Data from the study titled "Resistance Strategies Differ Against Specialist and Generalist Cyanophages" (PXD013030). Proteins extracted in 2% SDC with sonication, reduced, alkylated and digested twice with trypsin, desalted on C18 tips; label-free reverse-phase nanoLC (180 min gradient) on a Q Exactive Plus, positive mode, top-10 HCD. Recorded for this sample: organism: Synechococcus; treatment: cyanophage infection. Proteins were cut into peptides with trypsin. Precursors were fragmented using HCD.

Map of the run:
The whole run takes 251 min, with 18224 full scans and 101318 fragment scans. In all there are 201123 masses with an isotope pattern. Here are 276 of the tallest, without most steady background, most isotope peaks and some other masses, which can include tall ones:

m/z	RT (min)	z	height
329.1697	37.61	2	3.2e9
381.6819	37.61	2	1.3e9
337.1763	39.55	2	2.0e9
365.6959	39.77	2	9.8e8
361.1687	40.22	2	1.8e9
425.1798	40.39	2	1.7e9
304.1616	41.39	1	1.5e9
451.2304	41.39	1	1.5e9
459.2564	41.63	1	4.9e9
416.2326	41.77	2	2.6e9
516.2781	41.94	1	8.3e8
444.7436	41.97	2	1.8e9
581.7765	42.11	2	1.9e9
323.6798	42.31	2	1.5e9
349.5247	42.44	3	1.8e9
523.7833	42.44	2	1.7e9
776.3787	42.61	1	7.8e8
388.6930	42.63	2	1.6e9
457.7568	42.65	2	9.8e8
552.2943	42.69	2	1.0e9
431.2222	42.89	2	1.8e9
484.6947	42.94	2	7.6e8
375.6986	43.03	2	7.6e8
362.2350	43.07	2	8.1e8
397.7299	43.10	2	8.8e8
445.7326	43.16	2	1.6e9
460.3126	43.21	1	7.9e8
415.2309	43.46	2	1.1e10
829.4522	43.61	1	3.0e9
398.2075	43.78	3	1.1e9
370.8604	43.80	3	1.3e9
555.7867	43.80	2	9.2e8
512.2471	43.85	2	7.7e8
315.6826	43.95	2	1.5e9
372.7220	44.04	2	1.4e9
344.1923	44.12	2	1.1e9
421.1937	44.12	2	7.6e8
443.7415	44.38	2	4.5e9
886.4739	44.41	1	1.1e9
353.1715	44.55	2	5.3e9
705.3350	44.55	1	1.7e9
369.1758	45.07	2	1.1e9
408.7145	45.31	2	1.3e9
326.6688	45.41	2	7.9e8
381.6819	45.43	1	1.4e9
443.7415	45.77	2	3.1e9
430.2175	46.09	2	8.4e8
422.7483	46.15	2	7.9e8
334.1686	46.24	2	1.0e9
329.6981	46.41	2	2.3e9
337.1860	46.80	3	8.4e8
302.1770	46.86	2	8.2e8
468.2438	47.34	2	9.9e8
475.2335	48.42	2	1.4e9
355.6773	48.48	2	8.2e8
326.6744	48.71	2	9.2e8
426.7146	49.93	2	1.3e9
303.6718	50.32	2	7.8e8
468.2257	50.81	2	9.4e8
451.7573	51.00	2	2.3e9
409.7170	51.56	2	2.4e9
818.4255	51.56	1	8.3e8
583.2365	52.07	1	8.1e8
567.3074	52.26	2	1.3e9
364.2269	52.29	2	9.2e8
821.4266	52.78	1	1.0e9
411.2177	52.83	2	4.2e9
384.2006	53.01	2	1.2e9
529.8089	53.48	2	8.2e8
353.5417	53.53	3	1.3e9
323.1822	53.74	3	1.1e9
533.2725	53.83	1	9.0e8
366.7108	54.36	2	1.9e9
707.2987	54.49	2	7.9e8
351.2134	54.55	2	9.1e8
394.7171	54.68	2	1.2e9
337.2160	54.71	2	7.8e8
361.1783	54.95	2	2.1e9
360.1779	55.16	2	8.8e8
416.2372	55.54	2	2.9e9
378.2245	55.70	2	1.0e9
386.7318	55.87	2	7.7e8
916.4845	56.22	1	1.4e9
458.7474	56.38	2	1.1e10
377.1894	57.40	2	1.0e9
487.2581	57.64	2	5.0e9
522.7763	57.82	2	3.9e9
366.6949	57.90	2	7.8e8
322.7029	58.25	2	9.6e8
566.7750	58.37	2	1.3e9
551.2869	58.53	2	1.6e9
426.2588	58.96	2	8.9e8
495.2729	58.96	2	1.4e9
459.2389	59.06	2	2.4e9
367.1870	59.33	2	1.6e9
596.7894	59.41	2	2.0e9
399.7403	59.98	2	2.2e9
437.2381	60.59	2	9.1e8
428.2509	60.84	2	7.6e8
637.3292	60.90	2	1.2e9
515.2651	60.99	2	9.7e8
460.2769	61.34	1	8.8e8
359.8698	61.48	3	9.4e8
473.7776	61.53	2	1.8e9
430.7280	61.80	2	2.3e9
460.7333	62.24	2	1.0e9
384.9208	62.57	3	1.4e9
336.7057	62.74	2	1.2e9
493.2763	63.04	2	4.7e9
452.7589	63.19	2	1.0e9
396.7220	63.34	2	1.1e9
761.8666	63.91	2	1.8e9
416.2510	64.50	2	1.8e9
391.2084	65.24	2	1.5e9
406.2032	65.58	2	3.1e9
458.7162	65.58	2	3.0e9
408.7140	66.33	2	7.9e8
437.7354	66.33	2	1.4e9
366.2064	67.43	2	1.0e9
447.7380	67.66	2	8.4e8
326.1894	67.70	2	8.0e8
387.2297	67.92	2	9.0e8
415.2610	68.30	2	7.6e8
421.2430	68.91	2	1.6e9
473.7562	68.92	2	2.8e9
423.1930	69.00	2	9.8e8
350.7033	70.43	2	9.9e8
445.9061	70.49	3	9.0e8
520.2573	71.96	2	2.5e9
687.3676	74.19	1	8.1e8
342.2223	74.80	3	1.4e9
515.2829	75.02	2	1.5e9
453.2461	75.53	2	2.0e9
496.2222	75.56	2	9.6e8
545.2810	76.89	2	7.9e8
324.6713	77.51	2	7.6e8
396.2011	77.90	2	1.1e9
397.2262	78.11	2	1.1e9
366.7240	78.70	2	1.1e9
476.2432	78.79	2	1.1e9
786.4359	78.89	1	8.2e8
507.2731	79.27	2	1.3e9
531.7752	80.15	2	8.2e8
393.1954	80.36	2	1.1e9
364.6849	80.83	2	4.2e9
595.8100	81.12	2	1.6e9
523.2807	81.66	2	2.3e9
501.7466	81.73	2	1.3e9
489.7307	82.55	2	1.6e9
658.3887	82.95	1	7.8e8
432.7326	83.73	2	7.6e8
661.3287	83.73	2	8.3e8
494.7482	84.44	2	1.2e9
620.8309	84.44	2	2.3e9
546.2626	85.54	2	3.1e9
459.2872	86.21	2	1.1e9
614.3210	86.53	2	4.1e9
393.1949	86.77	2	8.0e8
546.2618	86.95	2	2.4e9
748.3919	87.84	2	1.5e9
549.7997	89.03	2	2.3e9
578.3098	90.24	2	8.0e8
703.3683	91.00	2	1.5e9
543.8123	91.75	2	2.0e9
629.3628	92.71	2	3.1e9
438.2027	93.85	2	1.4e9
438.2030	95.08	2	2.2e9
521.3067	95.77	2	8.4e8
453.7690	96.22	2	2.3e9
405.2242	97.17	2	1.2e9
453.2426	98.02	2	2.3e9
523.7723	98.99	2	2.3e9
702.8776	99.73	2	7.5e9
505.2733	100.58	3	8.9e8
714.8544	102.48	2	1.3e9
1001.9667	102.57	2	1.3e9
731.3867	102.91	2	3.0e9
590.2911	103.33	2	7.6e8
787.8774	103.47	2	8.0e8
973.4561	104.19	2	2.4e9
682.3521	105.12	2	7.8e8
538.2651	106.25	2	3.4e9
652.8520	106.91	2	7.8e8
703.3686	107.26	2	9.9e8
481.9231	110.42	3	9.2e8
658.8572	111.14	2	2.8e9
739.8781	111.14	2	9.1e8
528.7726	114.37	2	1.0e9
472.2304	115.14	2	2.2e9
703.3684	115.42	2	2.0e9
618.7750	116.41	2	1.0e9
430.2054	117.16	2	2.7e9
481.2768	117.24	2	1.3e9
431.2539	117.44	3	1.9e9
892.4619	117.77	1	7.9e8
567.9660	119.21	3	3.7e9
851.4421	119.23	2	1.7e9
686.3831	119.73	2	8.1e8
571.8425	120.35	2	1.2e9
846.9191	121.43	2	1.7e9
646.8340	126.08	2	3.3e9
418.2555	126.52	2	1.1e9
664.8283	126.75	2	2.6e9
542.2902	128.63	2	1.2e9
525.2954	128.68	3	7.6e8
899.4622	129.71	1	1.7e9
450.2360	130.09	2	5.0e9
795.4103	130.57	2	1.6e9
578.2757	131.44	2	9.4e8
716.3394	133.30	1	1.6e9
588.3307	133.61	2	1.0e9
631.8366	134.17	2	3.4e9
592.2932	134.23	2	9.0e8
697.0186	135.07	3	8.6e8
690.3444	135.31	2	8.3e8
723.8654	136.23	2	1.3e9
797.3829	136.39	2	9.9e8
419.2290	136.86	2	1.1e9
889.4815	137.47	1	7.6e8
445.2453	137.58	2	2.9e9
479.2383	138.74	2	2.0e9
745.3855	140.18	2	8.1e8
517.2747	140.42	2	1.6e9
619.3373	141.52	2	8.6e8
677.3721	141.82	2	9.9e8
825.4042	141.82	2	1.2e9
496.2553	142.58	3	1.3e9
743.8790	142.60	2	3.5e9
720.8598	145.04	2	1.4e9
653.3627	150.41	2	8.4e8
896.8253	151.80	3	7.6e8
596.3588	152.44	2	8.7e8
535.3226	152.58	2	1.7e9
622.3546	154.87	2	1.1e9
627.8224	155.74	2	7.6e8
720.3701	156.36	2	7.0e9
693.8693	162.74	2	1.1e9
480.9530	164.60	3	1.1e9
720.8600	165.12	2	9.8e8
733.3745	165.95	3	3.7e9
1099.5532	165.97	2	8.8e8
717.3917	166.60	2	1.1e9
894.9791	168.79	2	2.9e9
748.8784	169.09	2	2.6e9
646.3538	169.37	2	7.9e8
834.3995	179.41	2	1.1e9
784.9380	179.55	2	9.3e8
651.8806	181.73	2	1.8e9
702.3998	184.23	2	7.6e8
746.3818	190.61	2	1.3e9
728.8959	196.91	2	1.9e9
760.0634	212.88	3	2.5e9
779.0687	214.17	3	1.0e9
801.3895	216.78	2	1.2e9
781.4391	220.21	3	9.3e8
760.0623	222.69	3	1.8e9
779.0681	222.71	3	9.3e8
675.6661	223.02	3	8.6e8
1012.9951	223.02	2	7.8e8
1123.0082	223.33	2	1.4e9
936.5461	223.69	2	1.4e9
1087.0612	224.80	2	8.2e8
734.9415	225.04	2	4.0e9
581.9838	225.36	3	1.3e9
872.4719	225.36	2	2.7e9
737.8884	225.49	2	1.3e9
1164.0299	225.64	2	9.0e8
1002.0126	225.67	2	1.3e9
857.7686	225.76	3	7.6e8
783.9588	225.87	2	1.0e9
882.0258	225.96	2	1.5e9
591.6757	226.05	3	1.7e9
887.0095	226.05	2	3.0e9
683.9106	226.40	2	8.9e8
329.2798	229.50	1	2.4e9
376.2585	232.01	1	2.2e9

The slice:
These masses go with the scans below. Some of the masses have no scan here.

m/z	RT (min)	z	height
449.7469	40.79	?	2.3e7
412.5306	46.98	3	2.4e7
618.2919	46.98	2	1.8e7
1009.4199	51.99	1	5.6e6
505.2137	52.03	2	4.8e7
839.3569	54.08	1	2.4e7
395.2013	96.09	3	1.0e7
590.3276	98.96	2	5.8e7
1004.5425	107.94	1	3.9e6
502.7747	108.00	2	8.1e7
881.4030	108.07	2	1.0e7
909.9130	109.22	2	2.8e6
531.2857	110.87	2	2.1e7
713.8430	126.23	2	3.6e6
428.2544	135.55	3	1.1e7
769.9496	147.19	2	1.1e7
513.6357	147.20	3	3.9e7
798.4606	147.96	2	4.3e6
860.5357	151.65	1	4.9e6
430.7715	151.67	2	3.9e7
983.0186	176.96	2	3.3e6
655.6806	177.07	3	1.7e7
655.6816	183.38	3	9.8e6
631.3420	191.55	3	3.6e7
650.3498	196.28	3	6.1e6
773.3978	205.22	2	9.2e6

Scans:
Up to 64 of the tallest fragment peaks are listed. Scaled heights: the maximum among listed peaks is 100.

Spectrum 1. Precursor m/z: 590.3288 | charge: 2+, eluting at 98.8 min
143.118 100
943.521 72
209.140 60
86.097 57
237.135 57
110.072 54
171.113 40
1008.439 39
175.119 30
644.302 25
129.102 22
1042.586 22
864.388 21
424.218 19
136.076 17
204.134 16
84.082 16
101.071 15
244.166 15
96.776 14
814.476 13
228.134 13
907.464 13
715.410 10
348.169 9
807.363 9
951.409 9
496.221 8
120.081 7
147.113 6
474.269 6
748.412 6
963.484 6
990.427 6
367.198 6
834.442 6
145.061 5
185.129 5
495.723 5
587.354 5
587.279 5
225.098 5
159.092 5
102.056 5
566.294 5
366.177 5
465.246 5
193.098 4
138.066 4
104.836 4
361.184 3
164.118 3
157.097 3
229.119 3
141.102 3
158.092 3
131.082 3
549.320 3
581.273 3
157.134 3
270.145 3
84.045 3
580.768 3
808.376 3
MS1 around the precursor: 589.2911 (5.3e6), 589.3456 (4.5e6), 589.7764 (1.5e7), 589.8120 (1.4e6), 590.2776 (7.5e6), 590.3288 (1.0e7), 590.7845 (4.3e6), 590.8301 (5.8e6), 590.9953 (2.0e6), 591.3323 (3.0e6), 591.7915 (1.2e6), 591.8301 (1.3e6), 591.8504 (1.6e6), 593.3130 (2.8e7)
Candidate peptides: no reliable match

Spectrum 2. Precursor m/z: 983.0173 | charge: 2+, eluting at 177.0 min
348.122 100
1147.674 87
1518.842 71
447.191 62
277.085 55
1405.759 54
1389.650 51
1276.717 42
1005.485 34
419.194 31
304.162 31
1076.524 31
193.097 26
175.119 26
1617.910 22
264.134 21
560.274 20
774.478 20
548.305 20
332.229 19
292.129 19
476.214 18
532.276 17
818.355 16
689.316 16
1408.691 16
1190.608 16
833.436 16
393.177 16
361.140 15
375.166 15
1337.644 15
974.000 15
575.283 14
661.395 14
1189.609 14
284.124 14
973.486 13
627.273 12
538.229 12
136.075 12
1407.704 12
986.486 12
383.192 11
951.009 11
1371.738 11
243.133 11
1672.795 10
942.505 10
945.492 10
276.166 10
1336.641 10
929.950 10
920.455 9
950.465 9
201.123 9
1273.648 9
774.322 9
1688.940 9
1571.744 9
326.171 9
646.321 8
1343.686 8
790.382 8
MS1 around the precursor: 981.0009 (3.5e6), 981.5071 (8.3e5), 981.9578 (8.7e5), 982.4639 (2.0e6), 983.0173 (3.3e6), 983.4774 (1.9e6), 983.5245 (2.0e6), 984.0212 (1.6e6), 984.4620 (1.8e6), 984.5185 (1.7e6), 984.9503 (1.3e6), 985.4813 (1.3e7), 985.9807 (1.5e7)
Candidate peptides: {"M[+15.9949]EAVLEEPYILLTDK[+57.0215]K": "75%"}
Ions assigned:
332.23 y(2)
548.31 y(4)
661.40 y(5)
774.48 y(6)
1147.67 y(9)
1276.72 y(10)
1405.76 y(11)
1518.84 y(12)
1617.91 y(13)
1688.94 y(14)
277.09 b(2)
348.12 b(3)
447.19 b(4)
560.27 b(5)
689.32 b(6)
818.36 b(7)
284.12 b(3)-64
383.19 b(4)-64
419.19 a(4)
532.28 a(5)
243.13 int. LE
136.08 immonium Y

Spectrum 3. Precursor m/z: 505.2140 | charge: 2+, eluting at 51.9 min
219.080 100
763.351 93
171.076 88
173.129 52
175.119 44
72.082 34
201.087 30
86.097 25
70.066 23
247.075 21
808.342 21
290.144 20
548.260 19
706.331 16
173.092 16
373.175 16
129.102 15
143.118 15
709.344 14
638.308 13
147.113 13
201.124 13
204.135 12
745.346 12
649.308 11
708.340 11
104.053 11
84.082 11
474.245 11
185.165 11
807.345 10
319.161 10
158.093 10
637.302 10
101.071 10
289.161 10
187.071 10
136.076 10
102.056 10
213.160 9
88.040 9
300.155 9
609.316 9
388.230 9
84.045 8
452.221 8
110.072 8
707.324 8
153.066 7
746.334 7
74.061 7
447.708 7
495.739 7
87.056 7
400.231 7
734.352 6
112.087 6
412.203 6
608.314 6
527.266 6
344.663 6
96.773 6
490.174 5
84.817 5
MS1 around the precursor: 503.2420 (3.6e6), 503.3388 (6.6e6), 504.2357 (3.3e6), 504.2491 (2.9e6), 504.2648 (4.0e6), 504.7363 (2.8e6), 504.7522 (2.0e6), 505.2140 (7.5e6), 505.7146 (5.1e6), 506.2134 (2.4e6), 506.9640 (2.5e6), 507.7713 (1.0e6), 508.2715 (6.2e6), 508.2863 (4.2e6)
Candidate peptides: {"DMGGTC[+57.0215]VNR": "99%"}
Ions assigned:
175.12 y(1)
289.16 y(2)
388.23 y(3)
548.26 y(4)
649.31 y(5)
706.33 y(6)
763.35 y(7)
247.08 b(2)
158.09 y(1)-17
344.66 y(6)-18(2+)
745.35 y(7)-18
373.18 y(7)-18(2+)
88.04 a(1)
219.08 a(2)
72.08 immonium V
74.06 immonium T
87.06 immonium N
104.05 immonium M
112.09 immonium R-17

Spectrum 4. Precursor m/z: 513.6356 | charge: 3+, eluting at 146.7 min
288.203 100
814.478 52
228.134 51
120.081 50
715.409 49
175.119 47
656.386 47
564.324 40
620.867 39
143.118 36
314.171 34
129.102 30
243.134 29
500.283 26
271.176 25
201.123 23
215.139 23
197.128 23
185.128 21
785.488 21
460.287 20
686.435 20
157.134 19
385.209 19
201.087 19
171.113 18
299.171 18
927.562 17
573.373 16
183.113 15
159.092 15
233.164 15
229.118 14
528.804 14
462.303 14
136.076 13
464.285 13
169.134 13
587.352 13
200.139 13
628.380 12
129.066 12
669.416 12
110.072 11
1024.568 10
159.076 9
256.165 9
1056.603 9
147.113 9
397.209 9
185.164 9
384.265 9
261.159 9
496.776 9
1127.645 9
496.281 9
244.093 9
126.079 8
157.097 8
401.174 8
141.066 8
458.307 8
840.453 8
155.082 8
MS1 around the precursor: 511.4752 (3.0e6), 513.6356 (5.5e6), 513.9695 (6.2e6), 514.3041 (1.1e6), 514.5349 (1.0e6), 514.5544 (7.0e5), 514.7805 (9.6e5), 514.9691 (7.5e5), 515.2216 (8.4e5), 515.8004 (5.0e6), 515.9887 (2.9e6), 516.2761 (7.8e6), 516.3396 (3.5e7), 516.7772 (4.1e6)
Candidate peptides: {"AGVALAEIVSKPDLR": "99%"}
Ions assigned:
175.12 y(1)
288.20 y(2)
500.28 y(4)
628.38 y(5)
715.41 y(6)
814.48 y(7)
927.56 y(8)
464.29 y(8)(2+)
1056.60 y(9)
528.80 y(9)(2+)
1127.65 y(10)
564.32 y(10)(2+)
620.87 y(11)(2+)
656.39 y(12)(2+)
129.07 b(2)
228.13 b(3)
299.17 b(4)
271.18 y(2)-17
200.14 a(3)
129.10 int. GV-28
143.12 int. VA-28
157.10 int. GV
157.13 int. AL-28
171.11 int. VA
185.13 int. AL
201.09 int. AE
201.12 int. DL-28
215.14 int. EI-28
229.12 int. DL
243.13 int. EI
256.17 int. ALA
314.17 int. LAE
385.21 int. ALAE

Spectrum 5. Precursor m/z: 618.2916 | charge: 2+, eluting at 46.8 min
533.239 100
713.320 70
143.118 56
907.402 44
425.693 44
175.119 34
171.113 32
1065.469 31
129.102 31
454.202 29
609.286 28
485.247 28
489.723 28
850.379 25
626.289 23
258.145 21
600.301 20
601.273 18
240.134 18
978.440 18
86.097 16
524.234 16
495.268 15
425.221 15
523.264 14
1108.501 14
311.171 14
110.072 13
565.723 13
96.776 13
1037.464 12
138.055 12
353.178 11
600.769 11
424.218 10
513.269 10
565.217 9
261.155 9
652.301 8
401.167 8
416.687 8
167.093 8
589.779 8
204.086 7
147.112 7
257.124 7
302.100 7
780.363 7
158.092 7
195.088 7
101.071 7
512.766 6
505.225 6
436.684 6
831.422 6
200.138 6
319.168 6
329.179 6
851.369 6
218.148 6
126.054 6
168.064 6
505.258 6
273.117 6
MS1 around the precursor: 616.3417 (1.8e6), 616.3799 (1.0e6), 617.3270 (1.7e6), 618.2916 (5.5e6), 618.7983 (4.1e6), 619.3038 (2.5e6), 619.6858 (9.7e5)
Candidate peptides: {"GISAGHSSNSYR": "99%"}
Ions assigned:
175.12 y(1)
626.29 y(5)
713.32 y(6)
850.38 y(7)
425.69 y(7)(2+)
907.40 y(8)
454.20 y(8)(2+)
978.44 y(9)
489.72 y(9)(2+)
1065.47 y(10)
533.24 y(10)(2+)
589.78 y(11)(2+)
171.11 b(2)
258.15 b(3)
329.18 b(4)
523.26 b(6)
158.09 y(1)-17
416.69 y(7)-18(2+)
524.23 y(10)-18(2+)
240.13 b(3)-18
311.17 b(4)-18
143.12 a(2)
495.27 a(6)
609.29 p-18(2+)
167.09 int. GH-28
195.09 int. GH
86.10 immonium L/I
110.07 immonium H

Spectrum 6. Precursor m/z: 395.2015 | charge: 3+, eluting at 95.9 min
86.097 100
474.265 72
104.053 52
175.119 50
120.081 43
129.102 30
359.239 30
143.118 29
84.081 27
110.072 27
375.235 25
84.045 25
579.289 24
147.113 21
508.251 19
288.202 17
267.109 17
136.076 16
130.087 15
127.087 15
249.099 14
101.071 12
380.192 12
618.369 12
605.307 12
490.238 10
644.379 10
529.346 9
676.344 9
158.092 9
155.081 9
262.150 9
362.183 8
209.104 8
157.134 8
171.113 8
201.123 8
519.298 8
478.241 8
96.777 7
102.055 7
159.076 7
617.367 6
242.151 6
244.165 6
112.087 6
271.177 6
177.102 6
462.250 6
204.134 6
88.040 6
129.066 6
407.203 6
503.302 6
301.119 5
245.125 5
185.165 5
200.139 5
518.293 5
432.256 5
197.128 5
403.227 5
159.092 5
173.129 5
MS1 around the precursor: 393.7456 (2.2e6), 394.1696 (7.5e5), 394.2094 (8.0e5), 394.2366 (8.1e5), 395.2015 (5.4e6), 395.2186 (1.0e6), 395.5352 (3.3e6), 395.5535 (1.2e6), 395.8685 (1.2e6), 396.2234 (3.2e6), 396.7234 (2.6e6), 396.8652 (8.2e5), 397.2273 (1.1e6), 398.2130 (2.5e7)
Candidate peptides: {"EHLQAMDALR": "99%"}
Ions assigned:
175.12 y(1)
288.20 y(2)
359.24 y(3)
474.27 y(4)
605.31 y(5)
676.34 y(6)
267.11 b(2)
380.19 b(3)
508.25 b(4)
579.29 b(5)
158.09 y(1)-17
271.18 y(2)-17
249.10 b(2)-18
362.18 b(3)-18
490.24 b(4)-18
102.06 a(1)
242.15 int. LQ
84.05 immonium E-18
86.10 immonium L/I
88.04 immonium D
101.07 immonium Q
104.05 immonium M
110.07 immonium H
112.09 immonium R-17

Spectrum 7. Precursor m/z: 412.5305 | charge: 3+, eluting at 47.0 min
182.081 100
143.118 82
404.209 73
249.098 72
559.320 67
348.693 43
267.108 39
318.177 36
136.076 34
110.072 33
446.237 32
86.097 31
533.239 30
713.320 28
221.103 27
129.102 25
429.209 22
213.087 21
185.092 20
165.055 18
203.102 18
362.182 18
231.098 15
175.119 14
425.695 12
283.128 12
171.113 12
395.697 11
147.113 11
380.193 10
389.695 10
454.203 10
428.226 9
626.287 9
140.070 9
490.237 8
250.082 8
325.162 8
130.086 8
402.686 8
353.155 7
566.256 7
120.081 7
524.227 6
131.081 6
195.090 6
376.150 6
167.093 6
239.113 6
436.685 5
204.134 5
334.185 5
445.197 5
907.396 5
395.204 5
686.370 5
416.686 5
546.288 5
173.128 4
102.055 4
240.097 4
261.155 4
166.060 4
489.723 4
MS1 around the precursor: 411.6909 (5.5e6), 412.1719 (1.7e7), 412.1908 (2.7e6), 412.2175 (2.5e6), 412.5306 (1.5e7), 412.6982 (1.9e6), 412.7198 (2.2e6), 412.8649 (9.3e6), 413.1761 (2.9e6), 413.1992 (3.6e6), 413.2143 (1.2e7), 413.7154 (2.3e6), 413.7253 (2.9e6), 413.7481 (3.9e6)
The same neutral mass as scan 5, at another charge and at about the same time. Shared peaks include scan 5's y(1), y(5), y(6), y(7)(2+), y(8), y(8)(2+), y(9)(2+) and y(10)(2+).
Candidate peptides: {"GISAGHSSNSYR": "99%"}
Ions assigned:
175.12 y(1)
626.29 y(5)
713.32 y(6)
425.70 y(7)(2+)
907.40 y(8)
454.20 y(8)(2+)
489.72 y(9)(2+)
533.24 y(10)(2+)
171.11 b(2)
416.69 y(7)-18(2+)
445.20 y(8)-18(2+)
143.12 a(2)
353.16 int. SAGH
86.10 immonium L/I
110.07 immonium H
136.08 immonium Y

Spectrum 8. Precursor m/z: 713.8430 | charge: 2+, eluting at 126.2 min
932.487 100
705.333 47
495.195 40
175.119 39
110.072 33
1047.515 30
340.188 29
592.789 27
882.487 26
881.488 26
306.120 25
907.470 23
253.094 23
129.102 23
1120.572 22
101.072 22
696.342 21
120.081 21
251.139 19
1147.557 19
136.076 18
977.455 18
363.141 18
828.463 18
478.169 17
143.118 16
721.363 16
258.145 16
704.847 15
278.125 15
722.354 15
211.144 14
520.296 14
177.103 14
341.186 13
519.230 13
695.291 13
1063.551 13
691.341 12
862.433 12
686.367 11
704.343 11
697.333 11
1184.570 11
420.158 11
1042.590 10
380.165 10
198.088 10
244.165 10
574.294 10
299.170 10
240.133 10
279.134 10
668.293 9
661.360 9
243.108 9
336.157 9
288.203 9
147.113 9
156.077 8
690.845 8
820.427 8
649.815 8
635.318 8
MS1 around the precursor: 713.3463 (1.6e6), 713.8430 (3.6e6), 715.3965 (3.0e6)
Candidate peptides: {"[+57.0215]-ANHDPISDMLTR": "85%"}
Ions assigned:
175.12 y(1)
520.30 y(4)
635.32 y(5)
722.35 y(6)
932.49 y(8)
1047.52 y(9)
1184.57 y(10)
592.79 y(10)(2+)
649.82 y(11)(2+)
243.11 b(2)
380.17 b(3)
495.20 b(4)
705.33 b(6)
704.34 y(6)-18
363.14 b(3)-17
478.17 b(4)-17
101.07 a(1)
704.85 p-18(2+)
211.14 int. PI
253.09 int. HD
110.07 immonium H

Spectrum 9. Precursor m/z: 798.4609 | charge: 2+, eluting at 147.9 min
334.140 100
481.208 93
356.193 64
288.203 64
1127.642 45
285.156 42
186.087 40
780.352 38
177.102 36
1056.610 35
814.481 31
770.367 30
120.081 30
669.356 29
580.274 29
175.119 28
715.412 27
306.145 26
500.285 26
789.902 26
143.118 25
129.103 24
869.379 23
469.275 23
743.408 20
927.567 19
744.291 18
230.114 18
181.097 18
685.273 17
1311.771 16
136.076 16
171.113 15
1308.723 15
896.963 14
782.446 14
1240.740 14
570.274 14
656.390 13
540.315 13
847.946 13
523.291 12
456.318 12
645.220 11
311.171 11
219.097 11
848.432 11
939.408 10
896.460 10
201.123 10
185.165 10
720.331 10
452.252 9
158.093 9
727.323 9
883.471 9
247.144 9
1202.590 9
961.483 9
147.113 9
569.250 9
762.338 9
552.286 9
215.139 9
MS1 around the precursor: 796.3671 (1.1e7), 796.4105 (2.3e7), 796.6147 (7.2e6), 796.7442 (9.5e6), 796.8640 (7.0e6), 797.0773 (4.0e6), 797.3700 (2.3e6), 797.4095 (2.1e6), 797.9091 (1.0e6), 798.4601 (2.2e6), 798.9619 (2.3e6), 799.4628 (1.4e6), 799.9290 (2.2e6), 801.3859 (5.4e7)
Compared with scan 4, the neutral mass is about 57.02 Da heavier. The peaks in common include scan 4's y(2), y(4), y(6), y(7), y(8), y(9), y(10) and y(12)(2+). Shifted by that mass: that scan's b(2) to 186.09, b(3) to 285.16, b(4) to 356.19.
Candidate peptides: {"[+57.0215]-AGVALAEIVSKPDLR": "70%"}
Ions assigned:
175.12 y(1)
288.20 y(2)
500.29 y(4)
715.41 y(6)
814.48 y(7)
927.57 y(8)
1056.61 y(9)
1127.64 y(10)
1240.74 y(11)
1311.77 y(12)
656.39 y(12)(2+)
186.09 b(2)
285.16 b(3)
356.19 b(4)
469.28 b(5)
540.32 b(6)
669.36 b(7)
782.45 b(8)
1308.72 b(13)
158.09 a(2)

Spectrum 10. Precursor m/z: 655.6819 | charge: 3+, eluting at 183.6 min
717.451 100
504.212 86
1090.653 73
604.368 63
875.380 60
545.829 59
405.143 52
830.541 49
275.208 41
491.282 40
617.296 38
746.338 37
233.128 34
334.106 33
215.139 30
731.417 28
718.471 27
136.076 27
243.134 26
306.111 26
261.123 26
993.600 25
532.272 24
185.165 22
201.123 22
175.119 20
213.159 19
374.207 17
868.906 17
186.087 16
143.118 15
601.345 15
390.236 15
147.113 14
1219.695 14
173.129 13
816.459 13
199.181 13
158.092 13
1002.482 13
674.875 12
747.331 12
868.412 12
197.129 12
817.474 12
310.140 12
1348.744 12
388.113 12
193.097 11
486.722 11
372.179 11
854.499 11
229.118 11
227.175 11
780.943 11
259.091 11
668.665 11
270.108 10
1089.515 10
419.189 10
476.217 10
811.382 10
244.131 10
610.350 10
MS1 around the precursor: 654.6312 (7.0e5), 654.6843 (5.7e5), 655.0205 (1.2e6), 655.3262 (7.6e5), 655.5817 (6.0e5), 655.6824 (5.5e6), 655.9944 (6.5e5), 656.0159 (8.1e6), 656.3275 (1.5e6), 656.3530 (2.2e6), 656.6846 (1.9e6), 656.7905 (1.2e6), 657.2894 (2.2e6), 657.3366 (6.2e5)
Candidate peptides: {"[+57.0215]-M[+15.9949]EAVLEEPYILLTDKK": "65%", "M[+15.9949]E[+57.0215]AVLEEPYILLTDKK": "5%"}
Ions assigned (best match):
147.11 y(1)
275.21 y(2)
390.24 y(3)
491.28 y(4)
604.37 y(5)
717.45 y(6)
830.54 y(7)
993.60 y(8)
1090.65 y(9)
545.83 y(9)(2+)
1219.70 y(10)
610.35 y(10)(2+)
1348.74 y(11)
674.88 y(11)(2+)
731.42 y(12)(2+)
780.94 y(13)(2+)
816.46 y(14)(2+)
334.11 b(2)
405.14 b(3)
504.21 b(4)
617.30 b(5)
746.34 b(6)
875.38 b(7)
601.35 y(10)-18(2+)
270.11 b(2)-64
811.38 b(7)-64
306.11 a(2)
476.22 a(4)
185.17 int. VL-28
197.13 int. LT-18
199.18 int. IL-28
213.16 int. VL
215.14 int. LT
227.18 int. IL
233.13 int. PY-28
243.13 int. LE
244.13 int. DK
259.09 int. EE
261.12 int. PY
372.18 int. LEE
374.21 int. PYI
136.08 immonium Y

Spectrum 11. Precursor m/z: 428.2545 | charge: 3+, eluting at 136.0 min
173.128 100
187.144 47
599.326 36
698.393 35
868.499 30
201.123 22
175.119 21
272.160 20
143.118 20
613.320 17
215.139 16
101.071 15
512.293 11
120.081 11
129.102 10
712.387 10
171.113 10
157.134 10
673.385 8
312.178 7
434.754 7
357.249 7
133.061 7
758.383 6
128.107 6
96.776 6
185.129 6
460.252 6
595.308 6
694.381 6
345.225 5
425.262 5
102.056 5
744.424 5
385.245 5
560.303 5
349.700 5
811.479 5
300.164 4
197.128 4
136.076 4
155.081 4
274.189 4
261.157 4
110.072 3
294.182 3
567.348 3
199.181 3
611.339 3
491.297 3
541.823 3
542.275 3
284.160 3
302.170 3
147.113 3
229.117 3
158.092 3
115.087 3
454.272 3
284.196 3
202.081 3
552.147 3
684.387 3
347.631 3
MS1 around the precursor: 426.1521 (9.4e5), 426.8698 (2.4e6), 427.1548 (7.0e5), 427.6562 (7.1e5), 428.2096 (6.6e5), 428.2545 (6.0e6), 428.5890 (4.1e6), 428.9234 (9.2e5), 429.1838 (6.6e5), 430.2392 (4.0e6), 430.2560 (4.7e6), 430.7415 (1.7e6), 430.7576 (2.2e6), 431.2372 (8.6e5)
Candidate peptides: {"TVTLGIVSSLHR": "99%"}
Ions assigned:
175.12 y(1)
312.18 y(2)
425.26 y(3)
512.29 y(4)
599.33 y(5)
300.16 y(5)(2+)
698.39 y(6)
349.70 y(6)(2+)
811.48 y(7)
868.50 y(8)
434.75 y(8)(2+)
491.30 y(9)(2+)
541.82 y(10)(2+)
201.12 b(2)
302.17 b(3)
158.09 y(1)-17
284.16 b(3)-18
567.35 b(6)-18
173.13 a(2)
143.12 int. LG-28
171.11 int. LG
187.14 int. TL-28
197.13 int. TL-18
215.14 int. TL
272.16 int. TLG
284.20 int. LGI
385.25 int. TLGI
110.07 immonium H

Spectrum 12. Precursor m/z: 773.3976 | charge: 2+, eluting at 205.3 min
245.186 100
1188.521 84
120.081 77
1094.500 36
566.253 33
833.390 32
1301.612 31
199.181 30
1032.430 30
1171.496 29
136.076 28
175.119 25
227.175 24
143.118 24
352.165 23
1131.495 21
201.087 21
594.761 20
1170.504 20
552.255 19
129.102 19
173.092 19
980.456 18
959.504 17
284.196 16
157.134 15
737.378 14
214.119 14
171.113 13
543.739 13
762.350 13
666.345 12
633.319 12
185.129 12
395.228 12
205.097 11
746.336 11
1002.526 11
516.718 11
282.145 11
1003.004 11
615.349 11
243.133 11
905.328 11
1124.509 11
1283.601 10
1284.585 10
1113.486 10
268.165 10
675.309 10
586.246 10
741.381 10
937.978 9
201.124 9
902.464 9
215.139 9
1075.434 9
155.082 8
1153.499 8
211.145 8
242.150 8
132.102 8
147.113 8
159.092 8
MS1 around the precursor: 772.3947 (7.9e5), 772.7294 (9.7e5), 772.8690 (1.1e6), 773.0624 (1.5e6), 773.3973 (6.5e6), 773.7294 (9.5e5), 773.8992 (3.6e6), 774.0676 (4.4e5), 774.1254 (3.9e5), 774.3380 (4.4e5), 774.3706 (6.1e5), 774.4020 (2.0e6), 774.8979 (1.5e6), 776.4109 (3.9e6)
Candidate peptides: {"LLDEGM[+15.9949]AGDNVGLLL": "99%"}
Ions assigned:
132.10 y(1)
245.19 y(2)
227.18 b(2)
675.31 b(6)
746.34 b(7)
1032.43 b(10)
1131.50 b(11)
1188.52 b(12)
1301.61 b(13)
1113.49 b(11)-18
1170.50 b(12)-18
1171.50 b(12)-17
1283.60 b(13)-18
1284.59 b(13)-17
199.18 a(2)
284.20 int. GLL

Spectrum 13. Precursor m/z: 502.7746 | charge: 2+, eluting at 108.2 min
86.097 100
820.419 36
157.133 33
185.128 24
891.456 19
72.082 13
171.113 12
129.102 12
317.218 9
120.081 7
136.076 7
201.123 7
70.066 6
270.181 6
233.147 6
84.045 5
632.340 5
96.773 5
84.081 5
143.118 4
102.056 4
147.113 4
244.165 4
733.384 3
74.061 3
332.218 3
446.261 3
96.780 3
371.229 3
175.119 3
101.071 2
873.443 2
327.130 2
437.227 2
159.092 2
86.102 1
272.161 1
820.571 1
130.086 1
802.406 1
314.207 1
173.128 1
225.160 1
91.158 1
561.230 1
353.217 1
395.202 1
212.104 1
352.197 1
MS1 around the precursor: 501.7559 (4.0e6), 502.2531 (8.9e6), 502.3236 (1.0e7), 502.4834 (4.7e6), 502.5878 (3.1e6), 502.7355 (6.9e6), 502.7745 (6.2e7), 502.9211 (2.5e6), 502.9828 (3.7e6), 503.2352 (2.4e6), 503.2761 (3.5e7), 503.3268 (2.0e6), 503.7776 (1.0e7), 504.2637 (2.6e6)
Candidate peptides: {"IASTWEGIK": "99%"}
Ions assigned:
147.11 y(1)
317.22 y(3)
446.26 y(4)
632.34 y(5)
733.38 y(6)
820.42 y(7)
891.46 y(8)
185.13 b(2)
272.16 b(3)
129.10 y(1)-18
130.09 y(1)-17
802.41 y(7)-18
873.44 y(8)-18
437.23 y(8)-18(2+)
157.13 a(2)
244.17 a(3)
143.12 int. GI-28
171.11 int. GI
74.06 immonium T
84.05 immonium E-18
84.08 immonium K-17
86.10 immonium L/I
102.06 immonium E
159.09 immonium W

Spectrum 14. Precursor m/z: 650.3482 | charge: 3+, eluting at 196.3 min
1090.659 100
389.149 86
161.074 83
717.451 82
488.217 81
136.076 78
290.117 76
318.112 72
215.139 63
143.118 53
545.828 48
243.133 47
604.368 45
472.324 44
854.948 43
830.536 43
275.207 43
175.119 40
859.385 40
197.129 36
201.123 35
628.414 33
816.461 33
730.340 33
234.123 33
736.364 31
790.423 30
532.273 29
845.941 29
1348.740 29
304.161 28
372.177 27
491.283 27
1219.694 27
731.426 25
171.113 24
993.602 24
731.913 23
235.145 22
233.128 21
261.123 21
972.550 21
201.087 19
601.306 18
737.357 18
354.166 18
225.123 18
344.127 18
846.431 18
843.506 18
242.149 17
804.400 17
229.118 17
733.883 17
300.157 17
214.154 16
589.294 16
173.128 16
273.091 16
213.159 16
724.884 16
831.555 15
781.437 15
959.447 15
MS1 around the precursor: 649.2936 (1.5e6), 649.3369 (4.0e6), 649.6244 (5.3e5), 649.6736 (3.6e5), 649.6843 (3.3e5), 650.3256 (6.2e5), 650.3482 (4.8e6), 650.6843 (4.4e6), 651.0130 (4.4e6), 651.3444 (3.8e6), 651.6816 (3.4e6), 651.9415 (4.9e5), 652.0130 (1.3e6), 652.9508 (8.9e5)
Candidate peptides: {"[+57.0215]-MEAVLEEPYILLTDKK": "50%", "M[+57.0215]EAVLEEPYILLTDKK": "15%", "ME[+57.0215]AVLEEPYILLTDKK": "10%"}
Ions assigned (best match):
275.21 y(2)
491.28 y(4)
604.37 y(5)
717.45 y(6)
830.54 y(7)
993.60 y(8)
1090.66 y(9)
545.83 y(9)(2+)
1219.69 y(10)
1348.74 y(11)
816.46 y(14)(2+)
318.11 b(2)
389.15 b(3)
488.22 b(4)
601.31 b(5)
730.34 b(6)
859.39 b(7)
161.07 a(1)
290.12 a(2)
143.12 int. AV-28
171.11 int. AV
197.13 int. LT-18
201.09 int. EA
213.16 int. VL
215.14 int. LT
225.12 int. LE-18
233.13 int. PY-28
243.13 int. LE
261.12 int. PY
300.16 int. EAV
354.17 int. LEE-18
372.18 int. LEE
136.08 immonium Y

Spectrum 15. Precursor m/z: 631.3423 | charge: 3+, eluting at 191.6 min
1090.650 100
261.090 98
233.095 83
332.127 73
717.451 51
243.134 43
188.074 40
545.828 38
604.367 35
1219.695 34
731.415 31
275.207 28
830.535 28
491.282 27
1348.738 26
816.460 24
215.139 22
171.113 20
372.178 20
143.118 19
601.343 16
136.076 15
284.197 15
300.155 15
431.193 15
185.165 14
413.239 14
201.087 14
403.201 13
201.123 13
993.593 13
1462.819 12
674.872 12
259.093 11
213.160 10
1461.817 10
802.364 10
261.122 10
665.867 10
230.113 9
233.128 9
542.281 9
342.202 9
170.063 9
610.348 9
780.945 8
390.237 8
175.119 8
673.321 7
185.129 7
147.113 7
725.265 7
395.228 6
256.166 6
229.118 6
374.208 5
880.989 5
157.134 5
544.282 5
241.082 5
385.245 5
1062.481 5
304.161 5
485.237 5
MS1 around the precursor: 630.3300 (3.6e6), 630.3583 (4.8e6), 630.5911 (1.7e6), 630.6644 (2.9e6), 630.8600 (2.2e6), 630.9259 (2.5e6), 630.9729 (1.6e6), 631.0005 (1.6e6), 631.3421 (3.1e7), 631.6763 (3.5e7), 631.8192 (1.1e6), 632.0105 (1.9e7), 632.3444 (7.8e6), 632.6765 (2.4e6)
Candidate peptides: {"MEAVLEEPYILLTDKK": "99%"}
Ions assigned:
147.11 y(1)
275.21 y(2)
390.24 y(3)
491.28 y(4)
604.37 y(5)
717.45 y(6)
830.54 y(7)
993.59 y(8)
1090.65 y(9)
545.83 y(9)(2+)
1219.70 y(10)
610.35 y(10)(2+)
1348.74 y(11)
674.87 y(11)(2+)
1461.82 y(12)
731.42 y(12)(2+)
780.95 y(13)(2+)
816.46 y(14)(2+)
880.99 y(15)(2+)
261.09 b(2)
332.13 b(3)
431.19 b(4)
544.28 b(5)
673.32 b(6)
802.36 b(7)
1062.48 b(9)
601.34 y(10)-18(2+)
665.87 y(11)-18(2+)
233.10 a(2)
403.20 a(4)
143.12 int. AV-28
171.11 int. AV
185.17 int. VL-28
201.09 int. EA
213.16 int. VL
215.14 int. LT
233.13 int. PY-28
241.08 int. EE-18
243.13 int. LE
259.09 int. EE
261.12 int. PY
284.20 int. AVL
300.16 int. EAV
342.20 int. VLE
372.18 int. LEE
374.21 int. PYI
413.24 int. EAVL
136.08 immonium Y
1462.82 y(12)+i

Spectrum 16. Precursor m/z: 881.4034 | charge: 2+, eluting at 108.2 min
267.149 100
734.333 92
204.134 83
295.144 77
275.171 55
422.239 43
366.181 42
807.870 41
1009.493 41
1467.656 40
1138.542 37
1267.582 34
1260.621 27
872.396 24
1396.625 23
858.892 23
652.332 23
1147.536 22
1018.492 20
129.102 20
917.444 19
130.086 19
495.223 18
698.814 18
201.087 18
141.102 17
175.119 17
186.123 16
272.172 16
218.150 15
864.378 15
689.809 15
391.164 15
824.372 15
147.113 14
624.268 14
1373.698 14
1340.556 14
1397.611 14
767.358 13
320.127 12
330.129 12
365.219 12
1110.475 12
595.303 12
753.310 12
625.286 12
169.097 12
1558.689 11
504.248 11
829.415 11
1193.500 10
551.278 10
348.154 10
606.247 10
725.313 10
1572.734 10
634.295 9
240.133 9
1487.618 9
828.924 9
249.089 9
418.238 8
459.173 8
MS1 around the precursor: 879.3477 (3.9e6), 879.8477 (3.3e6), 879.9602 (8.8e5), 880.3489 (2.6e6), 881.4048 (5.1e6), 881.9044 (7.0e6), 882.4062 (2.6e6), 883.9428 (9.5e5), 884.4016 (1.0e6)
Candidate peptides: {"FFAEEEKNESGFAEK": "98%"}
Ions assigned:
147.11 y(1)
551.28 y(5)
767.36 y(7)
1009.49 y(9)
1138.54 y(10)
1267.58 y(11)
634.30 y(11)(2+)
1396.63 y(12)
698.81 y(12)(2+)
1467.66 y(13)
734.33 y(13)(2+)
807.87 y(14)(2+)
295.14 b(2)
366.18 b(3)
495.22 b(4)
624.27 b(5)
753.31 b(6)
129.10 y(1)-18
130.09 y(1)-17
625.29 y(11)-18(2+)
689.81 y(12)-18(2+)
864.38 b(7)-17
1193.50 b(10)-18
1397.61 b(12)-18
267.15 a(2)
725.31 a(6)
872.40 p-18(2+)
201.09 int. AE
330.13 int. AEE
348.15 int. FAE
459.17 int. AEEE

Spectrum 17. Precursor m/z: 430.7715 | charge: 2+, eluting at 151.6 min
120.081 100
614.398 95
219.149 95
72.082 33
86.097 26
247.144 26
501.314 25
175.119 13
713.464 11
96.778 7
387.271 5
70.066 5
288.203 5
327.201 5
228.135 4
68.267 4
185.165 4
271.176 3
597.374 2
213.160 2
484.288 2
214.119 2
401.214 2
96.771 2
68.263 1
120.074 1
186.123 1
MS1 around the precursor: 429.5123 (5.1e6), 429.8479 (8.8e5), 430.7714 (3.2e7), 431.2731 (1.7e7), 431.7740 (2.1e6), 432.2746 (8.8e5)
Candidate peptides: {"FVLNVLR": "99%"}
Ions assigned:
175.12 y(1)
288.20 y(2)
387.27 y(3)
501.31 y(4)
614.40 y(5)
713.46 y(6)
247.14 b(2)
271.18 y(2)-17
484.29 y(4)-17
597.37 y(5)-17
219.15 a(2)
185.17 int. VL-28
186.12 int. NV-28
213.16 int. VL
214.12 int. NV
228.14 int. LN
327.20 int. VLN
72.08 immonium V
86.10 immonium L/I
120.08 immonium F

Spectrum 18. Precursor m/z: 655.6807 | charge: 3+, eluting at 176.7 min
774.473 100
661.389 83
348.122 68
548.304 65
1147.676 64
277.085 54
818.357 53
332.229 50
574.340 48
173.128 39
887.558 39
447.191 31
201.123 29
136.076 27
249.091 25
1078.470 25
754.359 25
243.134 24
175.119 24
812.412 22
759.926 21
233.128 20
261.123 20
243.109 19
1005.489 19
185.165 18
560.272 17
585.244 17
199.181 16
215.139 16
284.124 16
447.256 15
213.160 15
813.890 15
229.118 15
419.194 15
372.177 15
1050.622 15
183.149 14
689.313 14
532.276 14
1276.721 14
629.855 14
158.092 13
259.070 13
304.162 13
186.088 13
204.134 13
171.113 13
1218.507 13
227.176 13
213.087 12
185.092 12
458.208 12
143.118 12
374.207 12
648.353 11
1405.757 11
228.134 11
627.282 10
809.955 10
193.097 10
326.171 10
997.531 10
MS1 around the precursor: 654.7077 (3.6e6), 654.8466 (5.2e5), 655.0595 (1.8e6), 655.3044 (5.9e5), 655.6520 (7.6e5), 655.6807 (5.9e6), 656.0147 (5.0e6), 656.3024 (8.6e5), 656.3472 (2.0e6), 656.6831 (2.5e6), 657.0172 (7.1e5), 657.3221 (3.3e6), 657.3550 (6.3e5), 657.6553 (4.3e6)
Candidate peptides: {"M[+15.9949]EAVLEEPYILLTDKK[+57.0215]": "65%", "M[+15.9949]EAVLEEPYILLTDK[+57.0215]K": "5%"}
Ions assigned (best match):
204.13 y(1)
332.23 y(2)
447.26 y(3)
548.30 y(4)
661.39 y(5)
774.47 y(6)
887.56 y(7)
1050.62 y(8)
1147.68 y(9)
574.34 y(9)(2+)
1276.72 y(10)
1405.76 y(11)
759.93 y(12)(2+)
277.09 b(2)
348.12 b(3)
447.19 b(4)
560.27 b(5)
689.31 b(6)
818.36 b(7)
1078.47 b(9)
629.86 y(10)-18(2+)
213.09 b(2)-64
284.12 b(3)-64
754.36 b(7)-64
249.09 a(2)
419.19 a(4)
143.12 int. AV-28
171.11 int. AV
185.17 int. VL-28
199.18 int. IL-28
213.16 int. VL
215.14 int. LT
227.18 int. IL
233.13 int. PY-28
243.13 int. LE
261.12 int. PY
372.18 int. LEE
374.21 int. PYI
136.08 immonium Y

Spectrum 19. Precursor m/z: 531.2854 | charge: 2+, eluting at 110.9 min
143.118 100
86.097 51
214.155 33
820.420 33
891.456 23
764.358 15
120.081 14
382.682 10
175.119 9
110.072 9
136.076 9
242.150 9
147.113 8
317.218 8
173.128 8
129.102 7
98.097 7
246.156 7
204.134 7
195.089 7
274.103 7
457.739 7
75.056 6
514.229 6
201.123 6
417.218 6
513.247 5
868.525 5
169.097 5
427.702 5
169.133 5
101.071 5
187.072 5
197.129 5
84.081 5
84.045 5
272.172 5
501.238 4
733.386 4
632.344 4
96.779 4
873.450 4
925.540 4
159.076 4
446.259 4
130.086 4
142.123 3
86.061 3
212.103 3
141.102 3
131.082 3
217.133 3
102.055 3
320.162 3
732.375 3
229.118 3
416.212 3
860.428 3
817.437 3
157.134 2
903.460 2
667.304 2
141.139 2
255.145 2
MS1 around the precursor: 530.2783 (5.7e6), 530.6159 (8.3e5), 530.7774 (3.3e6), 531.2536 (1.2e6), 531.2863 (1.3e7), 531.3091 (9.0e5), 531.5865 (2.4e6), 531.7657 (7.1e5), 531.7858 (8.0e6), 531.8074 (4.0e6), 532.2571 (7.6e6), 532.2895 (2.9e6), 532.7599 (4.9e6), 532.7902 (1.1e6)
Relative to scan 13, this peptide measures about 57.02 Da heavier. The peaks in common include that scan's y(1), y(3), y(4), y(5), y(6), y(7) and y(8). Shifted by that mass: scan 13's b(2) to 242.15.
Candidate peptides: {"[+57.0215]-IASTWEGIK": "85%"}
Ions assigned:
147.11 y(1)
317.22 y(3)
446.26 y(4)
632.34 y(5)
733.39 y(6)
820.42 y(7)
891.46 y(8)
242.15 b(2)
129.10 y(1)-18
130.09 y(1)-17
873.45 y(8)-18
143.12 a(1)
214.16 a(2)
131.08 int. AS-28
159.08 int. AS
187.07 int. EG
84.05 immonium E-18
84.08 immonium K-17
86.10 immonium L/I
102.06 immonium E

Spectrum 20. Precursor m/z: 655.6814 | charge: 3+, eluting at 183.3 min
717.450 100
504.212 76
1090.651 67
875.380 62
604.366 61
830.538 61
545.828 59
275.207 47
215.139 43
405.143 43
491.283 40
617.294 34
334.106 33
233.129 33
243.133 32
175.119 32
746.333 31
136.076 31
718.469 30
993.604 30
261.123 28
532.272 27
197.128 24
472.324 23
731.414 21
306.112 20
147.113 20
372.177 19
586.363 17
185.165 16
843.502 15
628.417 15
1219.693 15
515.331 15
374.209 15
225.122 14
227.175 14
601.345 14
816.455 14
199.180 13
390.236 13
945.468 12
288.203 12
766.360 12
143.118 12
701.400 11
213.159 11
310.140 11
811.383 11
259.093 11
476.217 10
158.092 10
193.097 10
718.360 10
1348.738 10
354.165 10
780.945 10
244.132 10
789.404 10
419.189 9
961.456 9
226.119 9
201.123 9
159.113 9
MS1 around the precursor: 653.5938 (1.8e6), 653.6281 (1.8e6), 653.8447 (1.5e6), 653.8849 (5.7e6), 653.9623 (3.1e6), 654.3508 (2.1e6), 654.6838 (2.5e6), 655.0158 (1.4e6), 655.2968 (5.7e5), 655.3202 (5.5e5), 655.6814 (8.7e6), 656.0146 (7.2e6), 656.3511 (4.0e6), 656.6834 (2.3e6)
Against scan 15, this peptide measures about 73.02 Da heavier. The peaks in common include scan 15's y(7), y(8), y(9), y(9)(2+), y(10), y(11), y(12)(2+) and y(13)(2+). Shifted by that mass: scan 15's b(2) to 334.11, b(3) to 405.14, b(4) to 504.21, b(5) to 617.29, b(6) to 746.33.
Candidate peptides: {"[+57.0215]-M[+15.9949]EAVLEEPYILLTDKK": "70%", "M[+15.9949]E[+57.0215]AVLEEPYILLTDKK": "5%"}
Ions assigned (best match):
147.11 y(1)
275.21 y(2)
390.24 y(3)
491.28 y(4)
604.37 y(5)
717.45 y(6)
830.54 y(7)
993.60 y(8)
1090.65 y(9)
545.83 y(9)(2+)
1219.69 y(10)
1348.74 y(11)
731.41 y(12)(2+)
780.95 y(13)(2+)
334.11 b(2)
405.14 b(3)
504.21 b(4)
617.29 b(5)
746.33 b(6)
875.38 b(7)
586.36 y(5)-18
601.35 y(10)-18(2+)
811.38 b(7)-64
306.11 a(2)
476.22 a(4)
185.17 int. VL-28
197.13 int. LT-18
199.18 int. IL-28
213.16 int. VL
215.14 int. LT
225.12 int. LE-18
227.18 int. IL
233.13 int. PY-28
243.13 int. LE
259.09 int. EE
261.12 int. PY
354.17 int. LEE-18
372.18 int. LEE
374.21 int. PYI
136.08 immonium Y

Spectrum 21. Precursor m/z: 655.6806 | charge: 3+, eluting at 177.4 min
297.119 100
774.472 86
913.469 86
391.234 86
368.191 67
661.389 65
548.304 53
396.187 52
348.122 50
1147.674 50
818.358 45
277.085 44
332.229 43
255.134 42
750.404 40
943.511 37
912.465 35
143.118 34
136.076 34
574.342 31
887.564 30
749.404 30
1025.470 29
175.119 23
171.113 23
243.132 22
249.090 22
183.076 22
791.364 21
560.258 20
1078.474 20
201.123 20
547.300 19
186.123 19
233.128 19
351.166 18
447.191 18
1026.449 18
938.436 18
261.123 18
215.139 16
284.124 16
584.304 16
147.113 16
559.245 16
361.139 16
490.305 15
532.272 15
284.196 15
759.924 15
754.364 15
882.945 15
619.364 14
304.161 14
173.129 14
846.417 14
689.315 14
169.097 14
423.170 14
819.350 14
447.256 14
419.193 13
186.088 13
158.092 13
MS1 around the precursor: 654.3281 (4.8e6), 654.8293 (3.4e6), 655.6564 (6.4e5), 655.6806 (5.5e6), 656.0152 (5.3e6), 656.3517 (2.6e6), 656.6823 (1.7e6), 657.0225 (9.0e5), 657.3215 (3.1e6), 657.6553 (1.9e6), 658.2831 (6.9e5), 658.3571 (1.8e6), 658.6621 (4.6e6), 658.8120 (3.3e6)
Candidate peptides: {"M[+15.9949]EAVLEEPYILLTDK[+57.0215]K": "85%"}
Ions assigned:
147.11 y(1)
332.23 y(2)
447.26 y(3)
548.30 y(4)
661.39 y(5)
774.47 y(6)
887.56 y(7)
1147.67 y(9)
574.34 y(9)(2+)
759.92 y(12)(2+)
277.09 b(2)
348.12 b(3)
447.19 b(4)
689.32 b(6)
818.36 b(7)
1078.47 b(9)
284.12 b(3)-64
754.36 b(7)-64
249.09 a(2)
419.19 a(4)
284.20 int. AVL
136.08 immonium Y

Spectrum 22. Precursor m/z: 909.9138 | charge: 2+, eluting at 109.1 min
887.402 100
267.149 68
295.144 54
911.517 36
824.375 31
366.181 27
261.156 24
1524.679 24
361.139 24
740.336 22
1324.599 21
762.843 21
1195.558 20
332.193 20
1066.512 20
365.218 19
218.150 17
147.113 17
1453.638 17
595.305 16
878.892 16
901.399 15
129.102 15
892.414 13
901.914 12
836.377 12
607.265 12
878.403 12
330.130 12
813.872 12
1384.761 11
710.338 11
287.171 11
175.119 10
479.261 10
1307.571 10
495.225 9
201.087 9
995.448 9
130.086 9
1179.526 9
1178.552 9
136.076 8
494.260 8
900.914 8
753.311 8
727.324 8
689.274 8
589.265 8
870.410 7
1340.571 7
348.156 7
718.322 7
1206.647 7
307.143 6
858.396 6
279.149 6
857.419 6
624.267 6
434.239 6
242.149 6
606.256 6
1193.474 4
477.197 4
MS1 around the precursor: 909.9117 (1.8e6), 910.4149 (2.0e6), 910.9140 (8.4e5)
Compared with scan 16, this peptide measures about 57.02 Da heavier. The peaks in common include scan 16's b(2), b(3), b(4), b(5), b(6) and y(1). Shifted by that mass: scan 16's y(7) to 824.38, y(9) to 1066.51, y(10) to 1195.56, y(11) to 1324.60, y(12) to 1453.64.
Candidate peptides: {"FFAEEEKNE[+57.0215]SGFAEK": "65%"}
Ions assigned:
147.11 y(1)
494.26 y(4)
824.38 y(7)
1066.51 y(9)
1195.56 y(10)
1324.60 y(11)
1453.64 y(12)
727.32 y(12)(2+)
1524.68 y(13)
762.84 y(13)(2+)
836.38 y(14)(2+)
295.14 b(2)
366.18 b(3)
495.23 b(4)
624.27 b(5)
753.31 b(6)
995.45 b(8)
129.10 y(1)-18
130.09 y(1)-17
718.32 y(12)-18(2+)
606.26 b(5)-18
267.15 a(2)
900.91 p-18(2+)
901.40 p-17(2+)
201.09 int. AE
330.13 int. AEE
348.16 int. FAE
477.20 int. FAEE

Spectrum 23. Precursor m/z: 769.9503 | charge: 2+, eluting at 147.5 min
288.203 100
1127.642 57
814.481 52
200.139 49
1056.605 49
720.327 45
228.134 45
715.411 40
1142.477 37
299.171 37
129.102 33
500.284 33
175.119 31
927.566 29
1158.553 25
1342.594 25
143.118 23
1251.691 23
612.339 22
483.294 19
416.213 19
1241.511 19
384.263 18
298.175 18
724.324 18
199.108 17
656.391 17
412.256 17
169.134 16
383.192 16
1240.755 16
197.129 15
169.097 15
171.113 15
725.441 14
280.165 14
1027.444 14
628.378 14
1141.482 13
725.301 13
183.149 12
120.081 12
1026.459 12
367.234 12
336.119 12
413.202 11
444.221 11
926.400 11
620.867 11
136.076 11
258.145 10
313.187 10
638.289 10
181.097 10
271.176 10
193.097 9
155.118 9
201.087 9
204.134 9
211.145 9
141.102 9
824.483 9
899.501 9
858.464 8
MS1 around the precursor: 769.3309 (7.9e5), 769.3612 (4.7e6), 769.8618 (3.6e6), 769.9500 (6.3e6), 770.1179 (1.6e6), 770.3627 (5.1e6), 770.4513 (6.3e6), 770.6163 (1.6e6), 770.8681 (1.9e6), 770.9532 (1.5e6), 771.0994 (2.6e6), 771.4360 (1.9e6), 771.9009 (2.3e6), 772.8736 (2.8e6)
Same neutral mass as scan 4, at another charge. Shared peaks include that scan's y(5), y(6), y(7), y(8), y(9), y(10), y(11)(2+) and y(12)(2+).
Candidate peptides: {"AGVALAEIVSKPDLR": "99%"}
Ions assigned:
175.12 y(1)
288.20 y(2)
500.28 y(4)
628.38 y(5)
715.41 y(6)
814.48 y(7)
927.57 y(8)
1056.61 y(9)
1127.64 y(10)
620.87 y(11)(2+)
656.39 y(12)(2+)
228.13 b(3)
299.17 b(4)
412.26 b(5)
483.29 b(6)
612.34 b(7)
824.48 b(9)
1251.69 b(13)
271.18 y(2)-17
200.14 a(3)
384.26 a(5)
143.12 int. VA-28
171.11 int. VA
201.09 int. AE
313.19 int. SKP

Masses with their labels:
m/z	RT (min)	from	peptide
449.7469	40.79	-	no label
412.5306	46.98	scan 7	GISAGHSSNSYR
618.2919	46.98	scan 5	GISAGHSSNSYR
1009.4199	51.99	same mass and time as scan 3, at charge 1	DMGGTC[+57.0215]VNR
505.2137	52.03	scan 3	DMGGTC[+57.0215]VNR
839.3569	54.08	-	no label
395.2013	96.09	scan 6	EHLQAMDALR
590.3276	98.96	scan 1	no label
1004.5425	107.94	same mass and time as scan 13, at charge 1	IASTWEGIK
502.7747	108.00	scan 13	IASTWEGIK
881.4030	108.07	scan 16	FFAEEEKNESGFAEK
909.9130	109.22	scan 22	FFAEEEKNE[+57.0215]SGFAEK (uncertain)
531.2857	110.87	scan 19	[+57.0215]-IASTWEGIK
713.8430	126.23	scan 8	[+57.0215]-ANHDPISDMLTR
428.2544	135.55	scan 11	TVTLGIVSSLHR
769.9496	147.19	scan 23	AGVALAEIVSKPDLR
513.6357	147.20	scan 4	AGVALAEIVSKPDLR
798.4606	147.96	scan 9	[+57.0215]-AGVALAEIVSKPDLR (uncertain)
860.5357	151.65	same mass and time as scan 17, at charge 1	FVLNVLR
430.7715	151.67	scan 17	FVLNVLR
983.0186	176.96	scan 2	M[+15.9949]EAVLEEPYILLTDK[+57.0215]K (uncertain)
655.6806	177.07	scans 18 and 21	M[+15.9949]EAVLEEPYILLTDK[+57.0215]K
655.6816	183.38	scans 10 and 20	[+57.0215]-M[+15.9949]EAVLEEPYILLTDKK (uncertain)
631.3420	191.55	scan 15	MEAVLEEPYILLTDKK
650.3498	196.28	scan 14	[+57.0215]-MEAVLEEPYILLTDKK (uncertain)
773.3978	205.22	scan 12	LLDEGM[+15.9949]AGDNVGLLL